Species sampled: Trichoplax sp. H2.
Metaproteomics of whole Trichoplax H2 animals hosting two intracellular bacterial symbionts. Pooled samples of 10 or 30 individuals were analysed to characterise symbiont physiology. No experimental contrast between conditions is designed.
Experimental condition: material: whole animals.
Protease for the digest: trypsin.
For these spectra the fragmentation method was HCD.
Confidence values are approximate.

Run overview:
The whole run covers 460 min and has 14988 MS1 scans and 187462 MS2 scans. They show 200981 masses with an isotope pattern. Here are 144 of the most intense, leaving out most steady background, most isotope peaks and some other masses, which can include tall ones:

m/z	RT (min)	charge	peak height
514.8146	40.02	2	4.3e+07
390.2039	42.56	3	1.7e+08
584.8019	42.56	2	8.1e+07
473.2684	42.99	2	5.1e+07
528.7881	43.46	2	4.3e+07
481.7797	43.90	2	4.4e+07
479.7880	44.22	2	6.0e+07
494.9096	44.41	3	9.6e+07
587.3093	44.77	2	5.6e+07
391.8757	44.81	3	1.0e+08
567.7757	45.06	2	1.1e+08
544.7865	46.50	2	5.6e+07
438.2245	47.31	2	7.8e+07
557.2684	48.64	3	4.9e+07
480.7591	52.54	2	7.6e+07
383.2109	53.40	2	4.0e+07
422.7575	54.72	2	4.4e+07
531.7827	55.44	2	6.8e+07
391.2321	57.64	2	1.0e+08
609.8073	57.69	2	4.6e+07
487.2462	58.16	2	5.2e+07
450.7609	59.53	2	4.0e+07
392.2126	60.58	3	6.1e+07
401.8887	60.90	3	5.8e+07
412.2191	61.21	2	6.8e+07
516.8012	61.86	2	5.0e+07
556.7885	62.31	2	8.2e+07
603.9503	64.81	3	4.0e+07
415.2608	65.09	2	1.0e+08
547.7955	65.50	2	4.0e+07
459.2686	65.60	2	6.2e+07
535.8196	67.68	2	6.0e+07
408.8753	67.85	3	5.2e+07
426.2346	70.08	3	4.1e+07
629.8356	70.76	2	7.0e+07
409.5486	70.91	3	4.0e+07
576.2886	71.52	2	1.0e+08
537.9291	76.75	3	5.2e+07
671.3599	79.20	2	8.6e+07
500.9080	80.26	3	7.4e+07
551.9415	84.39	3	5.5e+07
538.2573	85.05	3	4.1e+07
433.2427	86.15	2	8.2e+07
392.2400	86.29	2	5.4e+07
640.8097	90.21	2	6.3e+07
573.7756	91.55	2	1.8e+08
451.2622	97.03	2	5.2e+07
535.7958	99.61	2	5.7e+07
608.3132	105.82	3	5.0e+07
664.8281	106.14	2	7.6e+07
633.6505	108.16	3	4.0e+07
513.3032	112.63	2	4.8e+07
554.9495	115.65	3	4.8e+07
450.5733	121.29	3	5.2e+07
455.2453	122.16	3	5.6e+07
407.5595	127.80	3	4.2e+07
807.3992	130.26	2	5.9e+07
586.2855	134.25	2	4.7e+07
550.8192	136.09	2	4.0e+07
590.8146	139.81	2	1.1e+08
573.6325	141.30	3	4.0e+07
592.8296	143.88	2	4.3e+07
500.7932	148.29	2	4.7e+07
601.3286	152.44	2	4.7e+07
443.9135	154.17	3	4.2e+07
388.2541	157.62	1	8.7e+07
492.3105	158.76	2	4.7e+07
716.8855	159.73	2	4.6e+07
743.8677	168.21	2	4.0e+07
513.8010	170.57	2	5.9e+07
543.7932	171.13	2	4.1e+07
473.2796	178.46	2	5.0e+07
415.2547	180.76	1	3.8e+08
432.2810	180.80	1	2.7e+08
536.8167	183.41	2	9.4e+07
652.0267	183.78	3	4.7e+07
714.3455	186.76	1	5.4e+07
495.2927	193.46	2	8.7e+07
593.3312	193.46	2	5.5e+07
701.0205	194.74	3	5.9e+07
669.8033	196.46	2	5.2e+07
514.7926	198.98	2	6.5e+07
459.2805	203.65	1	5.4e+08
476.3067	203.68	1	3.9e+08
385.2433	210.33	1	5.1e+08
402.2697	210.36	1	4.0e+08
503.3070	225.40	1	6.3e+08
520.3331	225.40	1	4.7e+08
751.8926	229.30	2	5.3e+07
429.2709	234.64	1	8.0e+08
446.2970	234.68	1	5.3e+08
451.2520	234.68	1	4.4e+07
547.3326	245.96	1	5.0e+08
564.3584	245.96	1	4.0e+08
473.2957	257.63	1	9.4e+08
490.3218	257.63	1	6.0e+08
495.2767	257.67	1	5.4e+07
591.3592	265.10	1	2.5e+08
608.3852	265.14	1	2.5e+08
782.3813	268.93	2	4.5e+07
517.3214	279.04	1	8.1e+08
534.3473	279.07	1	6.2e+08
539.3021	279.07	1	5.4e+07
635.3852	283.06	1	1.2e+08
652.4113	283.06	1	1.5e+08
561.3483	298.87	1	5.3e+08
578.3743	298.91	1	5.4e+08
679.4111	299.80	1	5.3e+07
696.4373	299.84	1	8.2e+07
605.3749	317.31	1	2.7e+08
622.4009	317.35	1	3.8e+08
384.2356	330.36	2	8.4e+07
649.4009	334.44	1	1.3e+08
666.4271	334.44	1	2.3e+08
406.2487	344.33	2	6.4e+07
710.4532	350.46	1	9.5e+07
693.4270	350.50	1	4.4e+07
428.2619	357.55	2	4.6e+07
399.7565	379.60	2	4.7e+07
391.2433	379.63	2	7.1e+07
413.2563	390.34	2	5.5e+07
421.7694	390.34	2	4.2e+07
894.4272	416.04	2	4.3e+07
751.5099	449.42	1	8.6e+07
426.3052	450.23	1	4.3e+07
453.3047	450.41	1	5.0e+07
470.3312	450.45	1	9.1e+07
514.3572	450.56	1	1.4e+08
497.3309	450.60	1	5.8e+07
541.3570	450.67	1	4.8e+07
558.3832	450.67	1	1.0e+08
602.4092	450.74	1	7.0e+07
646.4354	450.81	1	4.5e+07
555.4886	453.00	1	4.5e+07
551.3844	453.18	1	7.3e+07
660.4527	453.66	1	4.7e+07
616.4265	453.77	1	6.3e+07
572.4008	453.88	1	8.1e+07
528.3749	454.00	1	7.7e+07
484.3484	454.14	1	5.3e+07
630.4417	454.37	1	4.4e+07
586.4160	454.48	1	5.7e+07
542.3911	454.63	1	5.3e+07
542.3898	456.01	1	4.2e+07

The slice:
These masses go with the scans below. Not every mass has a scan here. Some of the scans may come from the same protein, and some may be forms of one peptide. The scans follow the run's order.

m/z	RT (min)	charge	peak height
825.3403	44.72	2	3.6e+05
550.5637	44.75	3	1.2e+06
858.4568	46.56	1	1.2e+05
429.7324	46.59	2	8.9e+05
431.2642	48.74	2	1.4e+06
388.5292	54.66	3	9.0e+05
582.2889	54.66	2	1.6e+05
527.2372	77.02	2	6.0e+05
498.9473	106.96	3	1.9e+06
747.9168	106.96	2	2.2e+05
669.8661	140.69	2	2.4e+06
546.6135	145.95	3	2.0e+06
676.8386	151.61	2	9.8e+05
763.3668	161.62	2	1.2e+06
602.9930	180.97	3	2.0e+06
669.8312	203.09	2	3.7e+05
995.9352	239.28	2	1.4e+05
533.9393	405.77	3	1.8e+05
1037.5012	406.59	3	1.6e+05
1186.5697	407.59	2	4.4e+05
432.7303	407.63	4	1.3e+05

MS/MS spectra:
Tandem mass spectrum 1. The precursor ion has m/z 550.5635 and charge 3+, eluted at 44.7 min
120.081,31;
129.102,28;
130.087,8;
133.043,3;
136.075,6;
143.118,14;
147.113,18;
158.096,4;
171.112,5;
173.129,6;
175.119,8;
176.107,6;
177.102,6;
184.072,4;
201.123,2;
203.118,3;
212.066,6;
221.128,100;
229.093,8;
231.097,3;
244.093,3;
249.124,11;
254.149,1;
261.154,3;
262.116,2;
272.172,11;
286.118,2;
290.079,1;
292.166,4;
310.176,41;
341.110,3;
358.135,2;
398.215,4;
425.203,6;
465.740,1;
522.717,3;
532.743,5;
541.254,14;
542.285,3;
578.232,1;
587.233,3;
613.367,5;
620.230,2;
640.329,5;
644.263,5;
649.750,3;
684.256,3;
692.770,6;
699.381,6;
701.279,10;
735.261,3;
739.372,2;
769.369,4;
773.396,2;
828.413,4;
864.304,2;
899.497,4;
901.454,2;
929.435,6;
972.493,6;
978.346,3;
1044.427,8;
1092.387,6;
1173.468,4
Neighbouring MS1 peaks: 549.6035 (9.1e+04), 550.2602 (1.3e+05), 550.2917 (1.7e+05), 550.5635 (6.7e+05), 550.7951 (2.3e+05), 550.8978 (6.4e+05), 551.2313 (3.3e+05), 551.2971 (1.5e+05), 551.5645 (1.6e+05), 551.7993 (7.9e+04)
Fragment ions: y1 +K = 147.113; y2 +Y = 310.176; y3 +D = 425.203; y5 +SK = 640.329; y6 +E = 769.369; y8 +DC[Carbamidomethyl] = 1044.427; y8++ = 522.717; y9 +E = 1173.468; y9++ = 587.233; y10++ +N = 644.263; y11++ +N = 701.279; b2 +TF = 249.124; y1-H2O = 129.102; y1-NH3 = 130.087; y2-H2O = 292.166; y9-H2O++ = 578.232; y11-NH3++ = 692.770; a2 = 221.128; int. NN = 229.093; int. NE = 244.093; int. FN = 262.116; int. C[Carbamidomethyl]E = 290.079; int. NNE = 358.135; F immonium = 120.081; C(cam) immonium = 133.043; Y immonium = 136.075
Assignment: TFNNEDC[Carbamidomethyl]ESKDYK
Est. probability: 99%
Protein: JmjC domain-containing protein (TRIADDRAFT_27062, B3RZK9, Trichoplax adhaerens)
Further peaks fit a co-eluting peptide: KAQC[Carbamidomethyl]PIVER/2 at m/z 550.80, with y1 = 175.119; y5 = 613.367; y6 = 773.396; y7 = 901.454; y8 = 972.493

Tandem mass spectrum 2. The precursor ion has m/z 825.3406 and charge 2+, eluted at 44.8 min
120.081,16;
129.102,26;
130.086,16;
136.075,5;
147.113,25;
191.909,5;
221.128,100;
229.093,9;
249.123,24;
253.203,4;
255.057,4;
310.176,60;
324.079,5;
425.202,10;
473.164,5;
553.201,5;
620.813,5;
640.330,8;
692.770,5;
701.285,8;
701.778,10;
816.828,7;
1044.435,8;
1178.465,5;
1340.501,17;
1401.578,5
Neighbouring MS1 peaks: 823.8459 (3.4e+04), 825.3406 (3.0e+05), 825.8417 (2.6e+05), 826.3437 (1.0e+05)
Same neutral mass as scan 1, at another charge and at about the same time. Shared peaks include that scan's b2, y1, y2, y3, y5, y8 and y11++.
Fragment ions: y1 +K = 147.113; y2 +Y = 310.176; y3 +D = 425.202; y5 +SK = 640.330; y8 +DC[Carbamidomethyl]E = 1044.435; y11++ +NNE = 701.285; b2 +TF = 249.123; b11 = 1340.501; y1-H2O = 129.102; y1-NH3 = 130.086; y11-NH3++ = 692.770; a2 = 221.128; precursor-NH3++ = 816.828; int. NN = 229.093; int. NNED = 473.164; F immonium = 120.081; Y immonium = 136.075
Assignment: TFNNEDC[Carbamidomethyl]ESKDYK
Est. probability: 99%
Protein: JmjC domain-containing protein (TRIADDRAFT_27062, B3RZK9, Trichoplax adhaerens)

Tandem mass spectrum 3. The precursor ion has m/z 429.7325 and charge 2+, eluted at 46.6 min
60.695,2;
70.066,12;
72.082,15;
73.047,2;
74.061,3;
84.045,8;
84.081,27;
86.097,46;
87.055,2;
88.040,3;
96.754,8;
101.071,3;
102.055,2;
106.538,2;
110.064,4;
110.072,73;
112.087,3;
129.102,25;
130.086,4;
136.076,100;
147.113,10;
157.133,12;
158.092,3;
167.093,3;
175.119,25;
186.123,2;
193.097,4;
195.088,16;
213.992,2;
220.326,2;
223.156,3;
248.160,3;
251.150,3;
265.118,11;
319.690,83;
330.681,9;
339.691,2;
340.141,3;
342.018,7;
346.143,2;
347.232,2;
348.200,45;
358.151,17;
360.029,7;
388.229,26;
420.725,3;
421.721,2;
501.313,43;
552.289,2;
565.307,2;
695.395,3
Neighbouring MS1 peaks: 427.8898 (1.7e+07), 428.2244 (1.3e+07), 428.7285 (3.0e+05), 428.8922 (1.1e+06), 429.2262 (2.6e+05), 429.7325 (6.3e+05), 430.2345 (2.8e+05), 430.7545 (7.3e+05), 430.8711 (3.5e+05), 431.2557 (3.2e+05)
Fragment ions: y1 +R = 175.119; y3 +NV = 388.229; y4 +L = 501.313; y5++ +H = 319.690; y6 +G = 695.395; y6++ = 348.200; b3 +YGH = 358.151; y1-NH3 = 158.092; y6-NH3++ = 339.691; b3-H2O = 340.141; a2 = 193.097; precursor-H2O++ = 420.725; int. GH-CO = 167.093; int. GH = 195.088; int. HL-CO = 223.156; int. HL = 251.150; V immonium = 72.082; L/I immonium = 86.097; N immonium = 87.055; H immonium = 110.072; R-NH3 immonium = 112.087; Y immonium = 136.076
Assignment: YGHLNVR
Est. probability: 98%
Protein: JmjC domain-containing protein (TRIADDRAFT_64017, B3RZL6, Trichoplax adhaerens)

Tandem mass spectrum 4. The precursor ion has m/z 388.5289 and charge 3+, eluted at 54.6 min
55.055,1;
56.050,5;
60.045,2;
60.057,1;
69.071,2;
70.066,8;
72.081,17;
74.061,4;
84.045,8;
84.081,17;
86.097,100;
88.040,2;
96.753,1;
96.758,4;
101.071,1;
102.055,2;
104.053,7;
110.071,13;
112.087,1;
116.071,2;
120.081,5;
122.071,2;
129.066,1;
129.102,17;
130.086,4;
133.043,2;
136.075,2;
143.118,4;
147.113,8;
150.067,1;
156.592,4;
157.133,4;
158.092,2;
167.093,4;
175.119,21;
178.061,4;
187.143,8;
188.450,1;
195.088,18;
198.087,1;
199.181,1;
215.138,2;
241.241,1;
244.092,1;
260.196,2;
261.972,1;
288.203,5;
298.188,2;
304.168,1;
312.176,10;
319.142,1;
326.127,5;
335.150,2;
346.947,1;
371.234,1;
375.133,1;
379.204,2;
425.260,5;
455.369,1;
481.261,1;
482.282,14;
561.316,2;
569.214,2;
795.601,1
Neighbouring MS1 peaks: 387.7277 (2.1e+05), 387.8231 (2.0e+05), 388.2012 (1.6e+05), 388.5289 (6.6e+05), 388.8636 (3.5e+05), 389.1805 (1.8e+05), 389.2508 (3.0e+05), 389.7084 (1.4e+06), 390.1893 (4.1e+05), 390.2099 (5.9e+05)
Fragment ions: y1 +R = 175.119; y2 +H = 312.176; y2++ = 156.592; y3 +L = 425.260; y4 +G = 482.282; y5++ +L = 298.188; b2 +GH = 195.088; b3 +M = 326.127; b5 +QD = 569.214; y1-NH3 = 158.092; a2 = 167.093; int. QD = 244.092; int. MQD = 375.133; Q-NH3 immonium = 84.045; L/I immonium = 86.097; D immonium = 88.040; Q immonium = 101.071; M immonium = 104.053; H immonium = 110.071; R-NH3 immonium = 112.087
Assignment: GHMQDLGLHR
Est. probability: 99%
Protein: JmjC domain-containing protein (TRIADDRAFT_64017, B3RZL6, Trichoplax adhaerens)

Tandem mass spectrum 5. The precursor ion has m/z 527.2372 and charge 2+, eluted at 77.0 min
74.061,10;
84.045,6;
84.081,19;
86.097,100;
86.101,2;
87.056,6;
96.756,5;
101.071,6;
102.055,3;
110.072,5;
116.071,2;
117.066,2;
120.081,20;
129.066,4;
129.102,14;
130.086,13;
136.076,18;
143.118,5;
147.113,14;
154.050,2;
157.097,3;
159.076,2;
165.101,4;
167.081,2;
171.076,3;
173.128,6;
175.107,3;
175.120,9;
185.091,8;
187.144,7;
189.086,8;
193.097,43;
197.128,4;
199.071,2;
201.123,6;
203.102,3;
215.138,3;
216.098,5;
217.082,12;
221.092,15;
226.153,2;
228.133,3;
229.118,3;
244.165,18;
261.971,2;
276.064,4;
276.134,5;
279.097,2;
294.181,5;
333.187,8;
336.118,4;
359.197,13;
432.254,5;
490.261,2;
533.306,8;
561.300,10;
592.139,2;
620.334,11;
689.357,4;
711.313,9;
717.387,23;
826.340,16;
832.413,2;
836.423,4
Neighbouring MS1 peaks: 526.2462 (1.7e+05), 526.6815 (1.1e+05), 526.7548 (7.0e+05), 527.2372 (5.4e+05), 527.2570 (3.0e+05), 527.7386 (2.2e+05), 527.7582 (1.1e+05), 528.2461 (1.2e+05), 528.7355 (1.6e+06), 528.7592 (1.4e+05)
Fragment ions: y1 +K = 147.113; y2 +F = 294.181; y5 +C[Carbamidomethyl]EQ = 711.313; y6 +D = 826.340; b3 +GGI = 228.133; y1-H2O = 129.102; y1-NH3 = 130.086; a2 = 87.056; E-H2O immonium = 84.045; K-NH3 immonium = 84.081; L/I immonium = 86.097; Q immonium = 101.071; E immonium = 102.055; F immonium = 120.081
Assignment: GGIDC[Carbamidomethyl]EQFK
Est. probability: 99%
Protein: JmjC domain-containing protein (TRIADDRAFT_64017, B3RZL6, Trichoplax adhaerens)
Further peaks fit a co-eluting peptide: SEFQAEVSR/2 at m/z 526.75, with y1 = 175.120; b2 = 217.082; y4 = 490.261; y5 = 561.300; y6 = 689.357; y7 = 836.423

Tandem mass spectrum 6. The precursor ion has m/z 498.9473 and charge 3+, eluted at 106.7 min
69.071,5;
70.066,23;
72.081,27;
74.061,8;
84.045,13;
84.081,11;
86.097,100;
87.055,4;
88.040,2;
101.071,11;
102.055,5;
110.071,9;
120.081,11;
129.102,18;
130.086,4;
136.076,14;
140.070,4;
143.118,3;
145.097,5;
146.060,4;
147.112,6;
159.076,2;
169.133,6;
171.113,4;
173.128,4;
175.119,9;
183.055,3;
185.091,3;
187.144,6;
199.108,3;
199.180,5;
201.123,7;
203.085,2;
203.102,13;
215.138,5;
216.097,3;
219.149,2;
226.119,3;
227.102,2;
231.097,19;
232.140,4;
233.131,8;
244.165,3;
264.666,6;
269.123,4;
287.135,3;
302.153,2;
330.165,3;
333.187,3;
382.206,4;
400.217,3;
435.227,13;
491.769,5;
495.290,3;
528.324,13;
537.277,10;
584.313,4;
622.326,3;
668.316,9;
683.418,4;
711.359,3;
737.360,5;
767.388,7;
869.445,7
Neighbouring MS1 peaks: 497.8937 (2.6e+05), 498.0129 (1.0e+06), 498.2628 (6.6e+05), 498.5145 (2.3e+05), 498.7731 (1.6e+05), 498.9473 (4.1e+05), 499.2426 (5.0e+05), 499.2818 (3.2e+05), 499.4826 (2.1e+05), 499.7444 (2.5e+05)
Fragment ions: y1 +R = 175.119; y4 +PQK = 528.324; y4++ = 264.666; y7 +PED = 869.445; y7++ = 435.227; y8++ +L = 491.769; b2 +IG = 171.113; b4 +QT = 400.217; b4-H2O = 382.206; b5-H2O = 495.290; a2 = 143.118; int. GQT-H2O = 269.123; int. GQT = 287.135; P immonium = 70.066; T immonium = 74.061; E-H2O immonium = 84.045; K-NH3 immonium = 84.081; L/I immonium = 86.097; D immonium = 88.040; Q immonium = 101.071; E immonium = 102.055
Assignment: IGQTILPEDPQKR
Est. probability: 99%
Protein: JmjC domain-containing protein (TRIADDRAFT_64017, B3RZL6, Trichoplax adhaerens)
Further peaks fit a co-eluting peptide: TEVMGASFR/2 at m/z 499.24, with b2 = 231.097; b3 = 330.165; y5 = 537.277; y6 = 668.316; y7 = 767.388

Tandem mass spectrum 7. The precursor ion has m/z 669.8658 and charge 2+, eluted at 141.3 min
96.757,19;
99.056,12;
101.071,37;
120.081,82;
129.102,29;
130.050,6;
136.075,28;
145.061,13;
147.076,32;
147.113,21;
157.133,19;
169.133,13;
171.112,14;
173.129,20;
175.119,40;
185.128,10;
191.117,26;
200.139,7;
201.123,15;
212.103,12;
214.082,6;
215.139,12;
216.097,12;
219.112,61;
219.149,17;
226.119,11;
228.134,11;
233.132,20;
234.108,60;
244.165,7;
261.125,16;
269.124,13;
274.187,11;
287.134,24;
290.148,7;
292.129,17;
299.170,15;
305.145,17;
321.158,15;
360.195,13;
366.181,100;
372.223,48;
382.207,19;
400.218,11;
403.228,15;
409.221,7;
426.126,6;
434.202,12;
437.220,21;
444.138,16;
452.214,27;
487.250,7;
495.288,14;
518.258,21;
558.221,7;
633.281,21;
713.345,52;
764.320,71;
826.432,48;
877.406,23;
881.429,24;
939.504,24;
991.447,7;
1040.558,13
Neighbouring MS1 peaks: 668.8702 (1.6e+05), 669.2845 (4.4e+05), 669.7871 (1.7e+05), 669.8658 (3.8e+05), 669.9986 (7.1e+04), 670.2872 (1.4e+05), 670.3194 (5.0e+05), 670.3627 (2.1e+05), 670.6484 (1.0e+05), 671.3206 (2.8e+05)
Against scan 6, the neutral mass is about 156.10 Da lighter. Shared peaks include that scan's b2 and b4. Moved by the same mass: that scan's y4 to 372.223 (y3 here), y7 to 713.345 (y6 here).
Fragment ions: y1 +K = 147.113; y3 +PQ = 372.223; y4 +D = 487.250; y6 +PE = 713.345; y7 +L = 826.432; y8 +I = 939.504; y9 +T = 1040.558; b2 +IG = 171.112; b3 +Q = 299.170; b4 +T = 400.218; y1-H2O = 129.102; b4-H2O = 382.207; b5-H2O = 495.288; Q immonium = 101.071
Assignment: IGQTILPEDPQK
Est. probability: 99%
Protein: JmjC domain-containing protein (TRIADDRAFT_64017, B3RZL6, Trichoplax adhaerens)
Further peaks fit a co-eluting peptide: GSSDNIMDDVER/2 at m/z 669.29, with b2 = 145.061; y1 = 175.119; y3 = 403.228; y4 = 518.258; y5 = 633.281; y6 = 764.320; y7 = 877.406; y8 = 991.447

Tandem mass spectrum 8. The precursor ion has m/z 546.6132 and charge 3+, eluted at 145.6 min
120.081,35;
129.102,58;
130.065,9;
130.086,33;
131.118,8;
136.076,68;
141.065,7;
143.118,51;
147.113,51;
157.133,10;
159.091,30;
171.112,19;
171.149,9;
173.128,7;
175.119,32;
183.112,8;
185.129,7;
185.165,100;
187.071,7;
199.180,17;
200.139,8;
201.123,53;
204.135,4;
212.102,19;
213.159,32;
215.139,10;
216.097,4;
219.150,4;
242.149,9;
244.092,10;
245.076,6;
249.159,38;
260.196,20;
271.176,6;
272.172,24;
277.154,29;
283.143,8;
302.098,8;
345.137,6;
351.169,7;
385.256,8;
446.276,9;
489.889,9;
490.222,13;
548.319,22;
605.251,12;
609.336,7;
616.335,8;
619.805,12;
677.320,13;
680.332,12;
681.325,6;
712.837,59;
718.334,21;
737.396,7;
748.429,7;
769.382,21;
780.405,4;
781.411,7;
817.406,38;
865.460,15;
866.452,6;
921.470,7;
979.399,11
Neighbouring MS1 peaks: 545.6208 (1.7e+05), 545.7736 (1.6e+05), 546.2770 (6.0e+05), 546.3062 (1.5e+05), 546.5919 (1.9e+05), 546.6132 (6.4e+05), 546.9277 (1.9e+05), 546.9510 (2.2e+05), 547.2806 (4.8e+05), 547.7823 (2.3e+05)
Fragment ions: -
Assignment: none found

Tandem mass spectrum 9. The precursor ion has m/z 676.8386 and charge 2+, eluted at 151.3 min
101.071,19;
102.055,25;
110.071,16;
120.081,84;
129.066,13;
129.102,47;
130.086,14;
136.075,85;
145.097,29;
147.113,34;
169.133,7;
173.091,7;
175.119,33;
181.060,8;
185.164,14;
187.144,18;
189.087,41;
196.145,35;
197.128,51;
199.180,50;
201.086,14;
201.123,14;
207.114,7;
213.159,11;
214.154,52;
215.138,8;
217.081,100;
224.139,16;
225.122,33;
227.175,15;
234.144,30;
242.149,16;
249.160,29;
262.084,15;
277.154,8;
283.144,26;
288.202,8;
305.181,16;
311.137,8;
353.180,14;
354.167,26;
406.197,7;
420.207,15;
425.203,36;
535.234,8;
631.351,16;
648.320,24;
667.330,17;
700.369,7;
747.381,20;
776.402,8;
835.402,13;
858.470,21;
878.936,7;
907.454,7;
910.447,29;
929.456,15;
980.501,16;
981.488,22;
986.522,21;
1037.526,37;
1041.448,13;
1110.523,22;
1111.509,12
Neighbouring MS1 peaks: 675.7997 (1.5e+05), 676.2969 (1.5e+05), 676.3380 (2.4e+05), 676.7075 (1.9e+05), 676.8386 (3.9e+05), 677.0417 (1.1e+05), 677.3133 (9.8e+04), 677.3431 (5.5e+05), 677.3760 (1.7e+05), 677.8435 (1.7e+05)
Fragment ions: y1 +K = 147.113; y7 = 776.402; y9 +GF = 980.501; y10 +G = 1037.526; b2 +SE = 217.081; y1-H2O = 129.102; y1-NH3 = 130.086; a2 = 189.087; E immonium = 102.055; F immonium = 120.081
Assignment: SEVGGFSTINVDK
Est. probability: 90%
Protein: JmjC domain-containing protein (TRIADDRAFT_27062, B3RZK9, Trichoplax adhaerens)
Further peaks fit a co-eluting peptide: QIEAYVIDDASK/2 at m/z 676.34, with y2 = 234.144; b2 = 242.149; y3 = 305.181; y4 = 420.207; y5 = 535.234; y6 = 648.320; y7 = 747.381; y8 = 910.447; y9 = 981.488; y10 = 1110.523

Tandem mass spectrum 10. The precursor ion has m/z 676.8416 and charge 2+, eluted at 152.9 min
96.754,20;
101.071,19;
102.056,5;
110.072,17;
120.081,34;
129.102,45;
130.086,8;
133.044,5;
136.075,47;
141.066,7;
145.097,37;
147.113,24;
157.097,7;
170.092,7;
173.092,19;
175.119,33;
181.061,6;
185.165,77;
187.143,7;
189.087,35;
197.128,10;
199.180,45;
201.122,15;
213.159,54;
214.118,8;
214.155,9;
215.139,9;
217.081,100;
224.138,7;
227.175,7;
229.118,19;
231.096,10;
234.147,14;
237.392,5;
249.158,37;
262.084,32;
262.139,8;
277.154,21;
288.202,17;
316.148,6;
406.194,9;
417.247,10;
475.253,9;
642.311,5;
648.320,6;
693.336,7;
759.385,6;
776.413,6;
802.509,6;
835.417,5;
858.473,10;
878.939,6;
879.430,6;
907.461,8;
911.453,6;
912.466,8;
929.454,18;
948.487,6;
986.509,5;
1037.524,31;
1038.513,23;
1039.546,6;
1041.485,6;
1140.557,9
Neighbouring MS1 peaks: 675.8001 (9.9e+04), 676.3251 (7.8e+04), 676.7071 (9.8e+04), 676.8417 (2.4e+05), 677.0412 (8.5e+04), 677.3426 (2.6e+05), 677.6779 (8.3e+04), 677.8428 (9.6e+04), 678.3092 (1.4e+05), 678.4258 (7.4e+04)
The same precursor as scan 9, but 2 min later. Shared peaks include that scan's b2, y1, y7 and y10.
Fragment ions: y1 +K = 147.113; y2 +D = 262.139; y4 +NV = 475.253; y7 +STI = 776.413; y10 +GGF = 1037.524; b2 +SE = 217.081; b3 +V = 316.148; y1-H2O = 129.102; y1-NH3 = 130.086; y7-NH3 = 759.385; a2 = 189.087; int. VGG = 214.118; E immonium = 102.056; F immonium = 120.081
Assignment: SEVGGFSTINVDK
Est. probability: 98%
Protein: JmjC domain-containing protein (TRIADDRAFT_27062, B3RZK9, Trichoplax adhaerens)

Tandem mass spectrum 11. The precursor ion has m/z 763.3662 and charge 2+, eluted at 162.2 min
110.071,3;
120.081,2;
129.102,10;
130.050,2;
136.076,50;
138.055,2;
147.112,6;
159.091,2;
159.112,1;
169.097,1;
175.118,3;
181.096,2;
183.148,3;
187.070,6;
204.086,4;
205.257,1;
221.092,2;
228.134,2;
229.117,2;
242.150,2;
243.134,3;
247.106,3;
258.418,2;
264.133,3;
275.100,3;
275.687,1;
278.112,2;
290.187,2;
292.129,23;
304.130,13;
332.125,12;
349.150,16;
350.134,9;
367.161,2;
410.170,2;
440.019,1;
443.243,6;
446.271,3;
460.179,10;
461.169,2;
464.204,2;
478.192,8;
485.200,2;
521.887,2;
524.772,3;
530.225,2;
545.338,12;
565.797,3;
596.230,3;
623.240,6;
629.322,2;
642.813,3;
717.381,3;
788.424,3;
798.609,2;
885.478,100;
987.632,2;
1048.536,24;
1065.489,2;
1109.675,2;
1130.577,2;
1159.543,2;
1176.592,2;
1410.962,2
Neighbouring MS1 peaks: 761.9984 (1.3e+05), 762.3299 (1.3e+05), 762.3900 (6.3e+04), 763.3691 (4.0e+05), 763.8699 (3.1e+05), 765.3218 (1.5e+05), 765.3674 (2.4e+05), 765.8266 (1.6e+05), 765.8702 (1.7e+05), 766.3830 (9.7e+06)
Fragment ions: y1 +R = 175.118; y4 +SLA = 446.271; y5 +V = 545.338; y7 +GD = 717.381; y8 +A = 788.424; y9 +P = 885.478; y9++ = 443.243; y10 +Y = 1048.536; y10++ = 524.772; y11 +Q = 1176.592; b2 +EG = 187.070; b3 +Y = 350.134; b4 +Q = 478.192; b3-H2O = 332.125; b4-H2O = 460.179; b4-NH3 = 461.169; b5-H2O = 623.240; int. PA = 169.097; int. GY = 221.092; int. YQ-CO = 264.133; int. YQ = 292.129; int. GYQ = 349.150; Y immonium = 136.076
Assignment: EGYQYPAGDVSLAR
Est. probability: 99%
Protein: JmjC domain-containing protein (TRIADDRAFT_64017, B3RZL6, Trichoplax adhaerens)

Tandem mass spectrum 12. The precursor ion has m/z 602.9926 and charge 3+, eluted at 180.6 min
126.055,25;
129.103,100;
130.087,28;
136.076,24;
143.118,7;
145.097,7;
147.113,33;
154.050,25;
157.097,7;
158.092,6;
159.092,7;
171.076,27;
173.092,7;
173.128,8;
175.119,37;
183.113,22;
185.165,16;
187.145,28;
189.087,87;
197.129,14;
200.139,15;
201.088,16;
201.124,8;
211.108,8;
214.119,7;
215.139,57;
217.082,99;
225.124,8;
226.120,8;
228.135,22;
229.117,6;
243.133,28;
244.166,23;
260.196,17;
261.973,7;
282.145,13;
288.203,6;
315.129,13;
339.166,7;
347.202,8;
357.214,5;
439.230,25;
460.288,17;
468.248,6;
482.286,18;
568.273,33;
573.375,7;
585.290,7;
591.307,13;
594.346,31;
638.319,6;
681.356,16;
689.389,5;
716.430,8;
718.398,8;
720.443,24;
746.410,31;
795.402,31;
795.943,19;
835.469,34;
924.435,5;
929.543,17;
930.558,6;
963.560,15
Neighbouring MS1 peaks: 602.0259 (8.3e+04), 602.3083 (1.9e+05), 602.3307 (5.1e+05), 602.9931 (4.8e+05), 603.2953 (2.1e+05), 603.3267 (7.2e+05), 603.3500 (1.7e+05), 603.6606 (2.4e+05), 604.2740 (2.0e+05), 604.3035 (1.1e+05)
Relative to scan 10, the neutral mass is about 454.29 Da heavier. Shared peaks include that scan's b2 and y1. Shifted by that mass: that scan's y2 to 716.430 (y6 here), y4 to 929.543 (y8 here).
Fragment ions: y1 +K = 147.113; y2 +I = 260.196; y6 = 716.430; y8 +NV = 929.543; y12++ = 689.389; y14++ +GG = 746.410; y15++ +V = 795.943; b2 +SE = 217.082; y1-H2O = 129.103; y1-NH3 = 130.087; y3-NH3 = 357.214; a2 = 189.087; int. VGG = 214.119
Assignment: SEVGGFSTINVDKVNIK
Est. probability: 90%
Protein: JmjC domain-containing protein (TRIADDRAFT_27062, B3RZK9, Trichoplax adhaerens)

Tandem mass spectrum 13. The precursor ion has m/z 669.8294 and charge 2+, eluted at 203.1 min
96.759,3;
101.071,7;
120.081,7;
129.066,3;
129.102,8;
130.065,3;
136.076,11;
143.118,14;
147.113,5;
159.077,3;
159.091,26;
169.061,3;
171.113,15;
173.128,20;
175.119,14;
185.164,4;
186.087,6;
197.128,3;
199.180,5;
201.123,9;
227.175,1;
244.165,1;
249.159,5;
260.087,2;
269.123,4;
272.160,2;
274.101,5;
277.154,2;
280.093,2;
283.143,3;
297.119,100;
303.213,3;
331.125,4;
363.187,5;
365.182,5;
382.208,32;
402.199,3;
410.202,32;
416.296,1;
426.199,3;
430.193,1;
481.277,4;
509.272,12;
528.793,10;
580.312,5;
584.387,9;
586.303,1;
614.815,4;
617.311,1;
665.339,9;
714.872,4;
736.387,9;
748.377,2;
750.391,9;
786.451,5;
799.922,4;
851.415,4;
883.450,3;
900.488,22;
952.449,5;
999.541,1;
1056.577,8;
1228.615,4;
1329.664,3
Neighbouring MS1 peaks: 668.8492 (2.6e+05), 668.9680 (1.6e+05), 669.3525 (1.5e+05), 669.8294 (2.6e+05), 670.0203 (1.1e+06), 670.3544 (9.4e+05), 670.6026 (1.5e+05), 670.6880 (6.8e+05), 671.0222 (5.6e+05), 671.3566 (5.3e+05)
Fragment ions: y1 +K = 147.113; y3 +SE = 363.187; y6 +PYI = 736.387; y7 +D = 851.415; b2 +SL = 201.123; y1-H2O = 129.102; y10-H2O++ = 617.311; a2 = 173.128; Y immonium = 136.076; W immonium = 159.091
Assignment: SLWTDPYISEK
Est. probability: 99%
Protein: JmjC domain-containing protein (TRIADDRAFT_64017, B3RZL6, Trichoplax adhaerens)

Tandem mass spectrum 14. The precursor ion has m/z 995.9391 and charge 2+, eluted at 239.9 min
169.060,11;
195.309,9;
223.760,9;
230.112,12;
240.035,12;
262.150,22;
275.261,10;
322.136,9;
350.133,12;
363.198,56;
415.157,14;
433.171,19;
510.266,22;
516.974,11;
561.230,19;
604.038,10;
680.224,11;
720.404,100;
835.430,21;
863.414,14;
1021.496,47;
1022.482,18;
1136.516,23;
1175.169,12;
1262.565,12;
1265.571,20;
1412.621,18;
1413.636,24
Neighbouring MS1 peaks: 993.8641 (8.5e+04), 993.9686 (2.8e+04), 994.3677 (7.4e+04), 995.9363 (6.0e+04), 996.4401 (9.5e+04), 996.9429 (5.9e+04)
Fragment ions: y2 +SR = 262.150; y3 +T = 363.198; y4 +F = 510.266; y6 +PL = 720.404; y7 +D = 835.430; y9 +GE = 1021.496; y10 +D = 1136.516; y11 +E = 1265.571; y12 +F = 1412.621; b3 +EGY = 350.133; b2-H2O = 169.060; b4-H2O = 433.171; b5-H2O = 561.230; a3 = 322.136; int. TQ = 230.112; y12 isotope = 1413.636
Assignment: EGYTQFEDGEDPLFTSR
Est. probability: 99%
Protein: JmjC domain-containing protein (TRIADDRAFT_64017, B3RZL6, Trichoplax adhaerens)

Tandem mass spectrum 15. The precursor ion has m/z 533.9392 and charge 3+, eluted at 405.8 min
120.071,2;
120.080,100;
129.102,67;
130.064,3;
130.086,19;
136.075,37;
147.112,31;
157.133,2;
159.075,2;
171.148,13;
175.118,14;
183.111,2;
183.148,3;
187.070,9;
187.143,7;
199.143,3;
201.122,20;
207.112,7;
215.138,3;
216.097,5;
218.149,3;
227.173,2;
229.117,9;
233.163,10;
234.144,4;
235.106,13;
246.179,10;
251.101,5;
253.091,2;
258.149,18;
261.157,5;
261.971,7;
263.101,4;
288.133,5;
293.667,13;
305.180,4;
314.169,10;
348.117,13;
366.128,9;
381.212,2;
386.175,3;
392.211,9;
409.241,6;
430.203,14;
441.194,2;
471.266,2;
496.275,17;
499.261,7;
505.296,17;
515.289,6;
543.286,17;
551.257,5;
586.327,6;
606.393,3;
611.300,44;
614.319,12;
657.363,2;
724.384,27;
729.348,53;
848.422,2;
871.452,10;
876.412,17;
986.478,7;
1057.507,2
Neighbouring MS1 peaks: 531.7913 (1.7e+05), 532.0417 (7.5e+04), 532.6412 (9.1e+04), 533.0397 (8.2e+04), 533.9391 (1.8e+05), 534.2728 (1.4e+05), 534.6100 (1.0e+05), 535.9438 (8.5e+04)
Fragment ions: y1 +K = 147.112; y2 +V = 246.179; y3 +Y = 409.241; y4 +S = 496.275; y5 +D = 611.300; y6 +L = 724.384; y7 +F = 871.452; y8 +D = 986.478; y9 +A = 1057.507; b4 = 430.203; b5 +I = 543.286; b6 +A = 614.319; b7 +D = 729.348; b8 +F = 876.412; y1-H2O = 129.102; y1-NH3 = 130.086; y3-NH3 = 392.211; a5 = 515.289; a6 = 586.327; a8 = 848.422; int. AD-CO = 159.075; int. AD = 187.070; int. TI-CO = 187.143; int. LD-CO = 201.122; int. TI = 215.138; int. LD = 229.117; int. FL-CO = 233.163; int. DF-CO = 235.106; int. SY = 251.101; int. FL = 261.157; int. DF = 263.101; int. DSY-H2O = 348.117; int. DSY = 366.128; F immonium = 120.080; Y immonium = 136.075
Assignment: GRDTIADFLDSYVK
Est. probability: 99%
Protein: JmjC domain-containing protein (TRIADDRAFT_27062, B3RZK9, Trichoplax adhaerens)

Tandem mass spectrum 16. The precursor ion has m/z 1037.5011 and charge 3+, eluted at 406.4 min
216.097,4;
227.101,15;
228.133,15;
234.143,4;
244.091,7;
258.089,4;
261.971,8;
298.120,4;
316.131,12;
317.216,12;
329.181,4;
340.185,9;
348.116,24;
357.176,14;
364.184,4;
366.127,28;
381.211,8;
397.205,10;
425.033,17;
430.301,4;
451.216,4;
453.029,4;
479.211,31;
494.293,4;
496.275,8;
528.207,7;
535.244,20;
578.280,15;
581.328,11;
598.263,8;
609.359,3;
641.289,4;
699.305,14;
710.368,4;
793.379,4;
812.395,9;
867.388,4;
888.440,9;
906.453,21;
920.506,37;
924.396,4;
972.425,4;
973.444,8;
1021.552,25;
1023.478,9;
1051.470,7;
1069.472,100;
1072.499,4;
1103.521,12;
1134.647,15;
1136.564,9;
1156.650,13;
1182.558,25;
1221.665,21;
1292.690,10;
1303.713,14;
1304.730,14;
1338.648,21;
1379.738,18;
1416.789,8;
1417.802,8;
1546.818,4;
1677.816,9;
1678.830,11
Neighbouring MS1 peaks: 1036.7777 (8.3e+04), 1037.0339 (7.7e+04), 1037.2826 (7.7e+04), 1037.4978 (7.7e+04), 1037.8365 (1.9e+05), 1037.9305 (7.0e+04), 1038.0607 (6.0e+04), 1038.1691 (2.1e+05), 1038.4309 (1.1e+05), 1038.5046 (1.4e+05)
Fragment ions: y3 +SFK = 381.211; y5 +C[Carbamidomethyl]G = 598.263; y6 +T = 699.305; y7 +I = 812.395; y8 +C[Carbamidomethyl] = 972.425; y9 +P = 1069.472; y9++ = 535.244; y10 +L = 1182.558; y12 +GV = 1338.648; y15 +PEI = 1677.816; b3 +DSY = 366.127; b4 +I = 479.211; b5 +V = 578.280; b7 +SQ = 793.379; b8 +L = 906.453; y3-NH3 = 364.184; y9-H2O = 1051.470; b3-H2O = 348.116; b8-H2O = 888.440; a4 = 451.216; int. SQ = 216.097; int. PE = 227.101; int. PC[Carbamidomethyl] = 258.089; int. PMS-H2O = 298.120; int. PMS = 316.131; int. SQL = 329.181; int. PEI = 340.185; int. PEIG = 397.205; int. PEIGV = 496.275; int. PDPMS = 528.207; int. PEIGVL = 609.359; y15 isotope = 1678.830
Assignment: DSYIVSQLPDPMSPEIGVLPC[Carbamidomethyl]ITC[Carbamidomethyl]GSFK
Est. probability: 99%
Protein: JmjC domain-containing protein (TRIADDRAFT_27062, B3RZK9, Trichoplax adhaerens)

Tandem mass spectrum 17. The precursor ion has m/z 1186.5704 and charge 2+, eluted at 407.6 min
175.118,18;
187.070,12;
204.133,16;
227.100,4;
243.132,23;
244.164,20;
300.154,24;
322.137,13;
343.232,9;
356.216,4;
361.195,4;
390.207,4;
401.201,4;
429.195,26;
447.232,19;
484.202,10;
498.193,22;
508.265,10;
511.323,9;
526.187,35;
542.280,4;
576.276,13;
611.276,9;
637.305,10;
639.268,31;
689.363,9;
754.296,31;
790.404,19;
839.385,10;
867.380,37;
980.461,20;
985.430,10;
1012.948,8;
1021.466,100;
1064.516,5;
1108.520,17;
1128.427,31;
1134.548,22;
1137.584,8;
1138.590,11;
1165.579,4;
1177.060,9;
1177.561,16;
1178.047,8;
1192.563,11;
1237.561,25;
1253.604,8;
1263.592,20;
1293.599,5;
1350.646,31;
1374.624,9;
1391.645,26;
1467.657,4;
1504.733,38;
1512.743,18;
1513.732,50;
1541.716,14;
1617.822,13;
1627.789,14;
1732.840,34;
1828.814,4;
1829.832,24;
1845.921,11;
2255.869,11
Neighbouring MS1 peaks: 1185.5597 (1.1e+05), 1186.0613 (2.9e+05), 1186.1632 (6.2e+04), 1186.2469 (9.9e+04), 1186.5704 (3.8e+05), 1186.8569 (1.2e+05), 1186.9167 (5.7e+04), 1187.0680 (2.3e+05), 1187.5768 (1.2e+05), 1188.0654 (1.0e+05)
Fragment ions: y1 +R = 175.118; y2 +W = 361.195; y3 +F = 508.265; y4 +E = 637.305; y8 = 1021.466; y9 +I = 1134.548; y10 +E = 1263.592; y11 +Q = 1391.645; y12 +L = 1504.733; y13 +I = 1617.822; y14 +D = 1732.840; y15 +I = 1845.921; b5 = 526.187; b6 +I = 639.268; b7 +D = 754.296; b8 +I = 867.380; b9 +L = 980.461; b10 +Q = 1108.520; b11 +E = 1237.561; b12 +I = 1350.646; y11-NH3 = 1374.624; a5 = 498.193; a6 = 611.276; a8 = 839.385; precursor-H2O++ = 1177.060; int. EG = 187.070; int. EI = 243.132; precursor-H2O++ isotope = 1177.561
Assignment: DSEGHIDILQEIPSAEEFWR with an M+1 precursor
Est. probability: 99%
Protein: JmjC domain-containing protein (TRIADDRAFT_64017, B3RZL6, Trichoplax adhaerens)

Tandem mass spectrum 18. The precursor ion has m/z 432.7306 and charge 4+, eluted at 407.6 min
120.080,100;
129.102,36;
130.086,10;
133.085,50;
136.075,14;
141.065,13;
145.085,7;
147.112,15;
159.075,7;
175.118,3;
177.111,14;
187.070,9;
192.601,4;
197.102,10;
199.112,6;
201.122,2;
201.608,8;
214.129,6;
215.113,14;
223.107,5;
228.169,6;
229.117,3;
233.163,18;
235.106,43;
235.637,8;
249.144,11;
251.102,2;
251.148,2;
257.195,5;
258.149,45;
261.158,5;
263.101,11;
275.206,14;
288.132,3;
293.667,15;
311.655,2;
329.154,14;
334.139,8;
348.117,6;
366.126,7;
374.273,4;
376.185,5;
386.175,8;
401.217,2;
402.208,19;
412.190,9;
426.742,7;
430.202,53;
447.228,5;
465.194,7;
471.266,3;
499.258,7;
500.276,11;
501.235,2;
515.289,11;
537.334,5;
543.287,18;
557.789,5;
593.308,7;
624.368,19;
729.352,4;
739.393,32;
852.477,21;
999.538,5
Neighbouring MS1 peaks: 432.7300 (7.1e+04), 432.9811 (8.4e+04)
Relative to scan 15, the neutral mass is about 128.10 Da heavier. Recurring here: that scan's b4, b5, b7 and y1. Shifted by that mass: scan 15's y2 to 374.273 (y3 here), y3 to 537.334 (y4 here), y4 to 624.368 (y5 here), y5 to 739.393 (y6 here), y6 to 852.477 (y7 here).
Fragment ions: y1 +K = 147.112; y2 +K = 275.206; y3 +V = 374.273; y4 +Y = 537.334; y5 +S = 624.368; y6 +D = 739.393; y7 +L = 852.477; y7++ = 426.742; y8 +F = 999.538; y8++ = 500.276; y9++ +D = 557.789; y10++ +A = 593.308; b2 +GR = 214.129; b3 +D = 329.154; b4 +T = 430.202; b5 +I = 543.287; b7 +AD = 729.352; y1-H2O = 129.102; y1-NH3 = 130.086; y2-H2O = 257.195; b2-NH3 = 197.102; b4-H2O = 412.190; a4 = 402.208; a5 = 515.289; int. AD-CO = 159.075; int. AD = 187.070; int. LD-CO = 201.122; int. SY-CO = 223.107; int. VK = 228.169; int. LD = 229.117; int. FL-CO = 233.163; int. DF-CO = 235.106; int. SY = 251.102; int. FL = 261.158; int. DF = 263.101; int. ADF = 334.139; int. DSY-H2O = 348.117; int. DSY = 366.126; int. DFL = 376.185; int. DSYV = 465.194; F immonium = 120.080; Y immonium = 136.075
Assignment: GRDTIADFLDSYVKK
Est. probability: 99%
Protein: JmjC domain-containing protein (TRIADDRAFT_27062, B3RZK9, Trichoplax adhaerens)

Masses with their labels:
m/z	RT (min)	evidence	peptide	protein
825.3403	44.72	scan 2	TFNNEDC[Carbamidomethyl]ESKDYK	JmjC domain-containing protein (B3RZK9)
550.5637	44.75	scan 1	TFNNEDC[Carbamidomethyl]ESKDYK	JmjC domain-containing protein (B3RZK9)
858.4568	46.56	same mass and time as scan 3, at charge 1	YGHLNVR	JmjC domain-containing protein (B3RZL6)
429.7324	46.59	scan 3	YGHLNVR	JmjC domain-containing protein (B3RZL6)
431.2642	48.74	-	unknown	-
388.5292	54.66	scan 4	GHMQDLGLHR	JmjC domain-containing protein (B3RZL6)
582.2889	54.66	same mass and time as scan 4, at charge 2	GHMQDLGLHR	JmjC domain-containing protein (B3RZL6)
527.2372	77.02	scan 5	GGIDC[Carbamidomethyl]EQFK	JmjC domain-containing protein (B3RZL6)
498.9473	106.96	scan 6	IGQTILPEDPQKR	JmjC domain-containing protein (B3RZL6)
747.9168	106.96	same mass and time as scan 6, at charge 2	IGQTILPEDPQKR	JmjC domain-containing protein (B3RZL6)
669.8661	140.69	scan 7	IGQTILPEDPQK	JmjC domain-containing protein (B3RZL6)
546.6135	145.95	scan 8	unknown	-
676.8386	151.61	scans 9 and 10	SEVGGFSTINVDK	JmjC domain-containing protein (B3RZK9)
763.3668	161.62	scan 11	EGYQYPAGDVSLAR	JmjC domain-containing protein (B3RZL6)
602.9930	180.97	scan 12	SEVGGFSTINVDKVNIK	JmjC domain-containing protein (B3RZK9)
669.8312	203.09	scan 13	SLWTDPYISEK	JmjC domain-containing protein (B3RZL6)
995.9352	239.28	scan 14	EGYTQFEDGEDPLFTSR	JmjC domain-containing protein (B3RZL6)
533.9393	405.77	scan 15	GRDTIADFLDSYVK	JmjC domain-containing protein (B3RZK9)
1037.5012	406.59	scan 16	DSYIVSQLPDPMSPEIGVLPC[Carbamidomethyl]ITC[Carbamidomethyl]GSFK	JmjC domain-containing protein (B3RZK9)
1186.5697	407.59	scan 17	DSEGHIDILQEIPSAEEFWR with an M+1 precursor	JmjC domain-containing protein (B3RZL6)
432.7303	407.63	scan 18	GRDTIADFLDSYVKK	JmjC domain-containing protein (B3RZK9)

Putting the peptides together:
- Scans 1, 2, 9, 10, 12, 15, 16 and 18: 6 peptides of JmjC domain-containing protein (TRIADDRAFT_27062, B3RZK9, Trichoplax adhaerens). These scans cover residues 112-154, 210-226 and 280-292 of its 323 residues.
- Scans 3, 4, 5, 6, 7, 11, 13, 14 and 17: 9 peptides of JmjC domain-containing protein (TRIADDRAFT_64017, B3RZL6, Trichoplax adhaerens). These scans cover residues 31-60, 82-99, 105-118, 347-359, 430-438 and 541-557 of its 600 residues.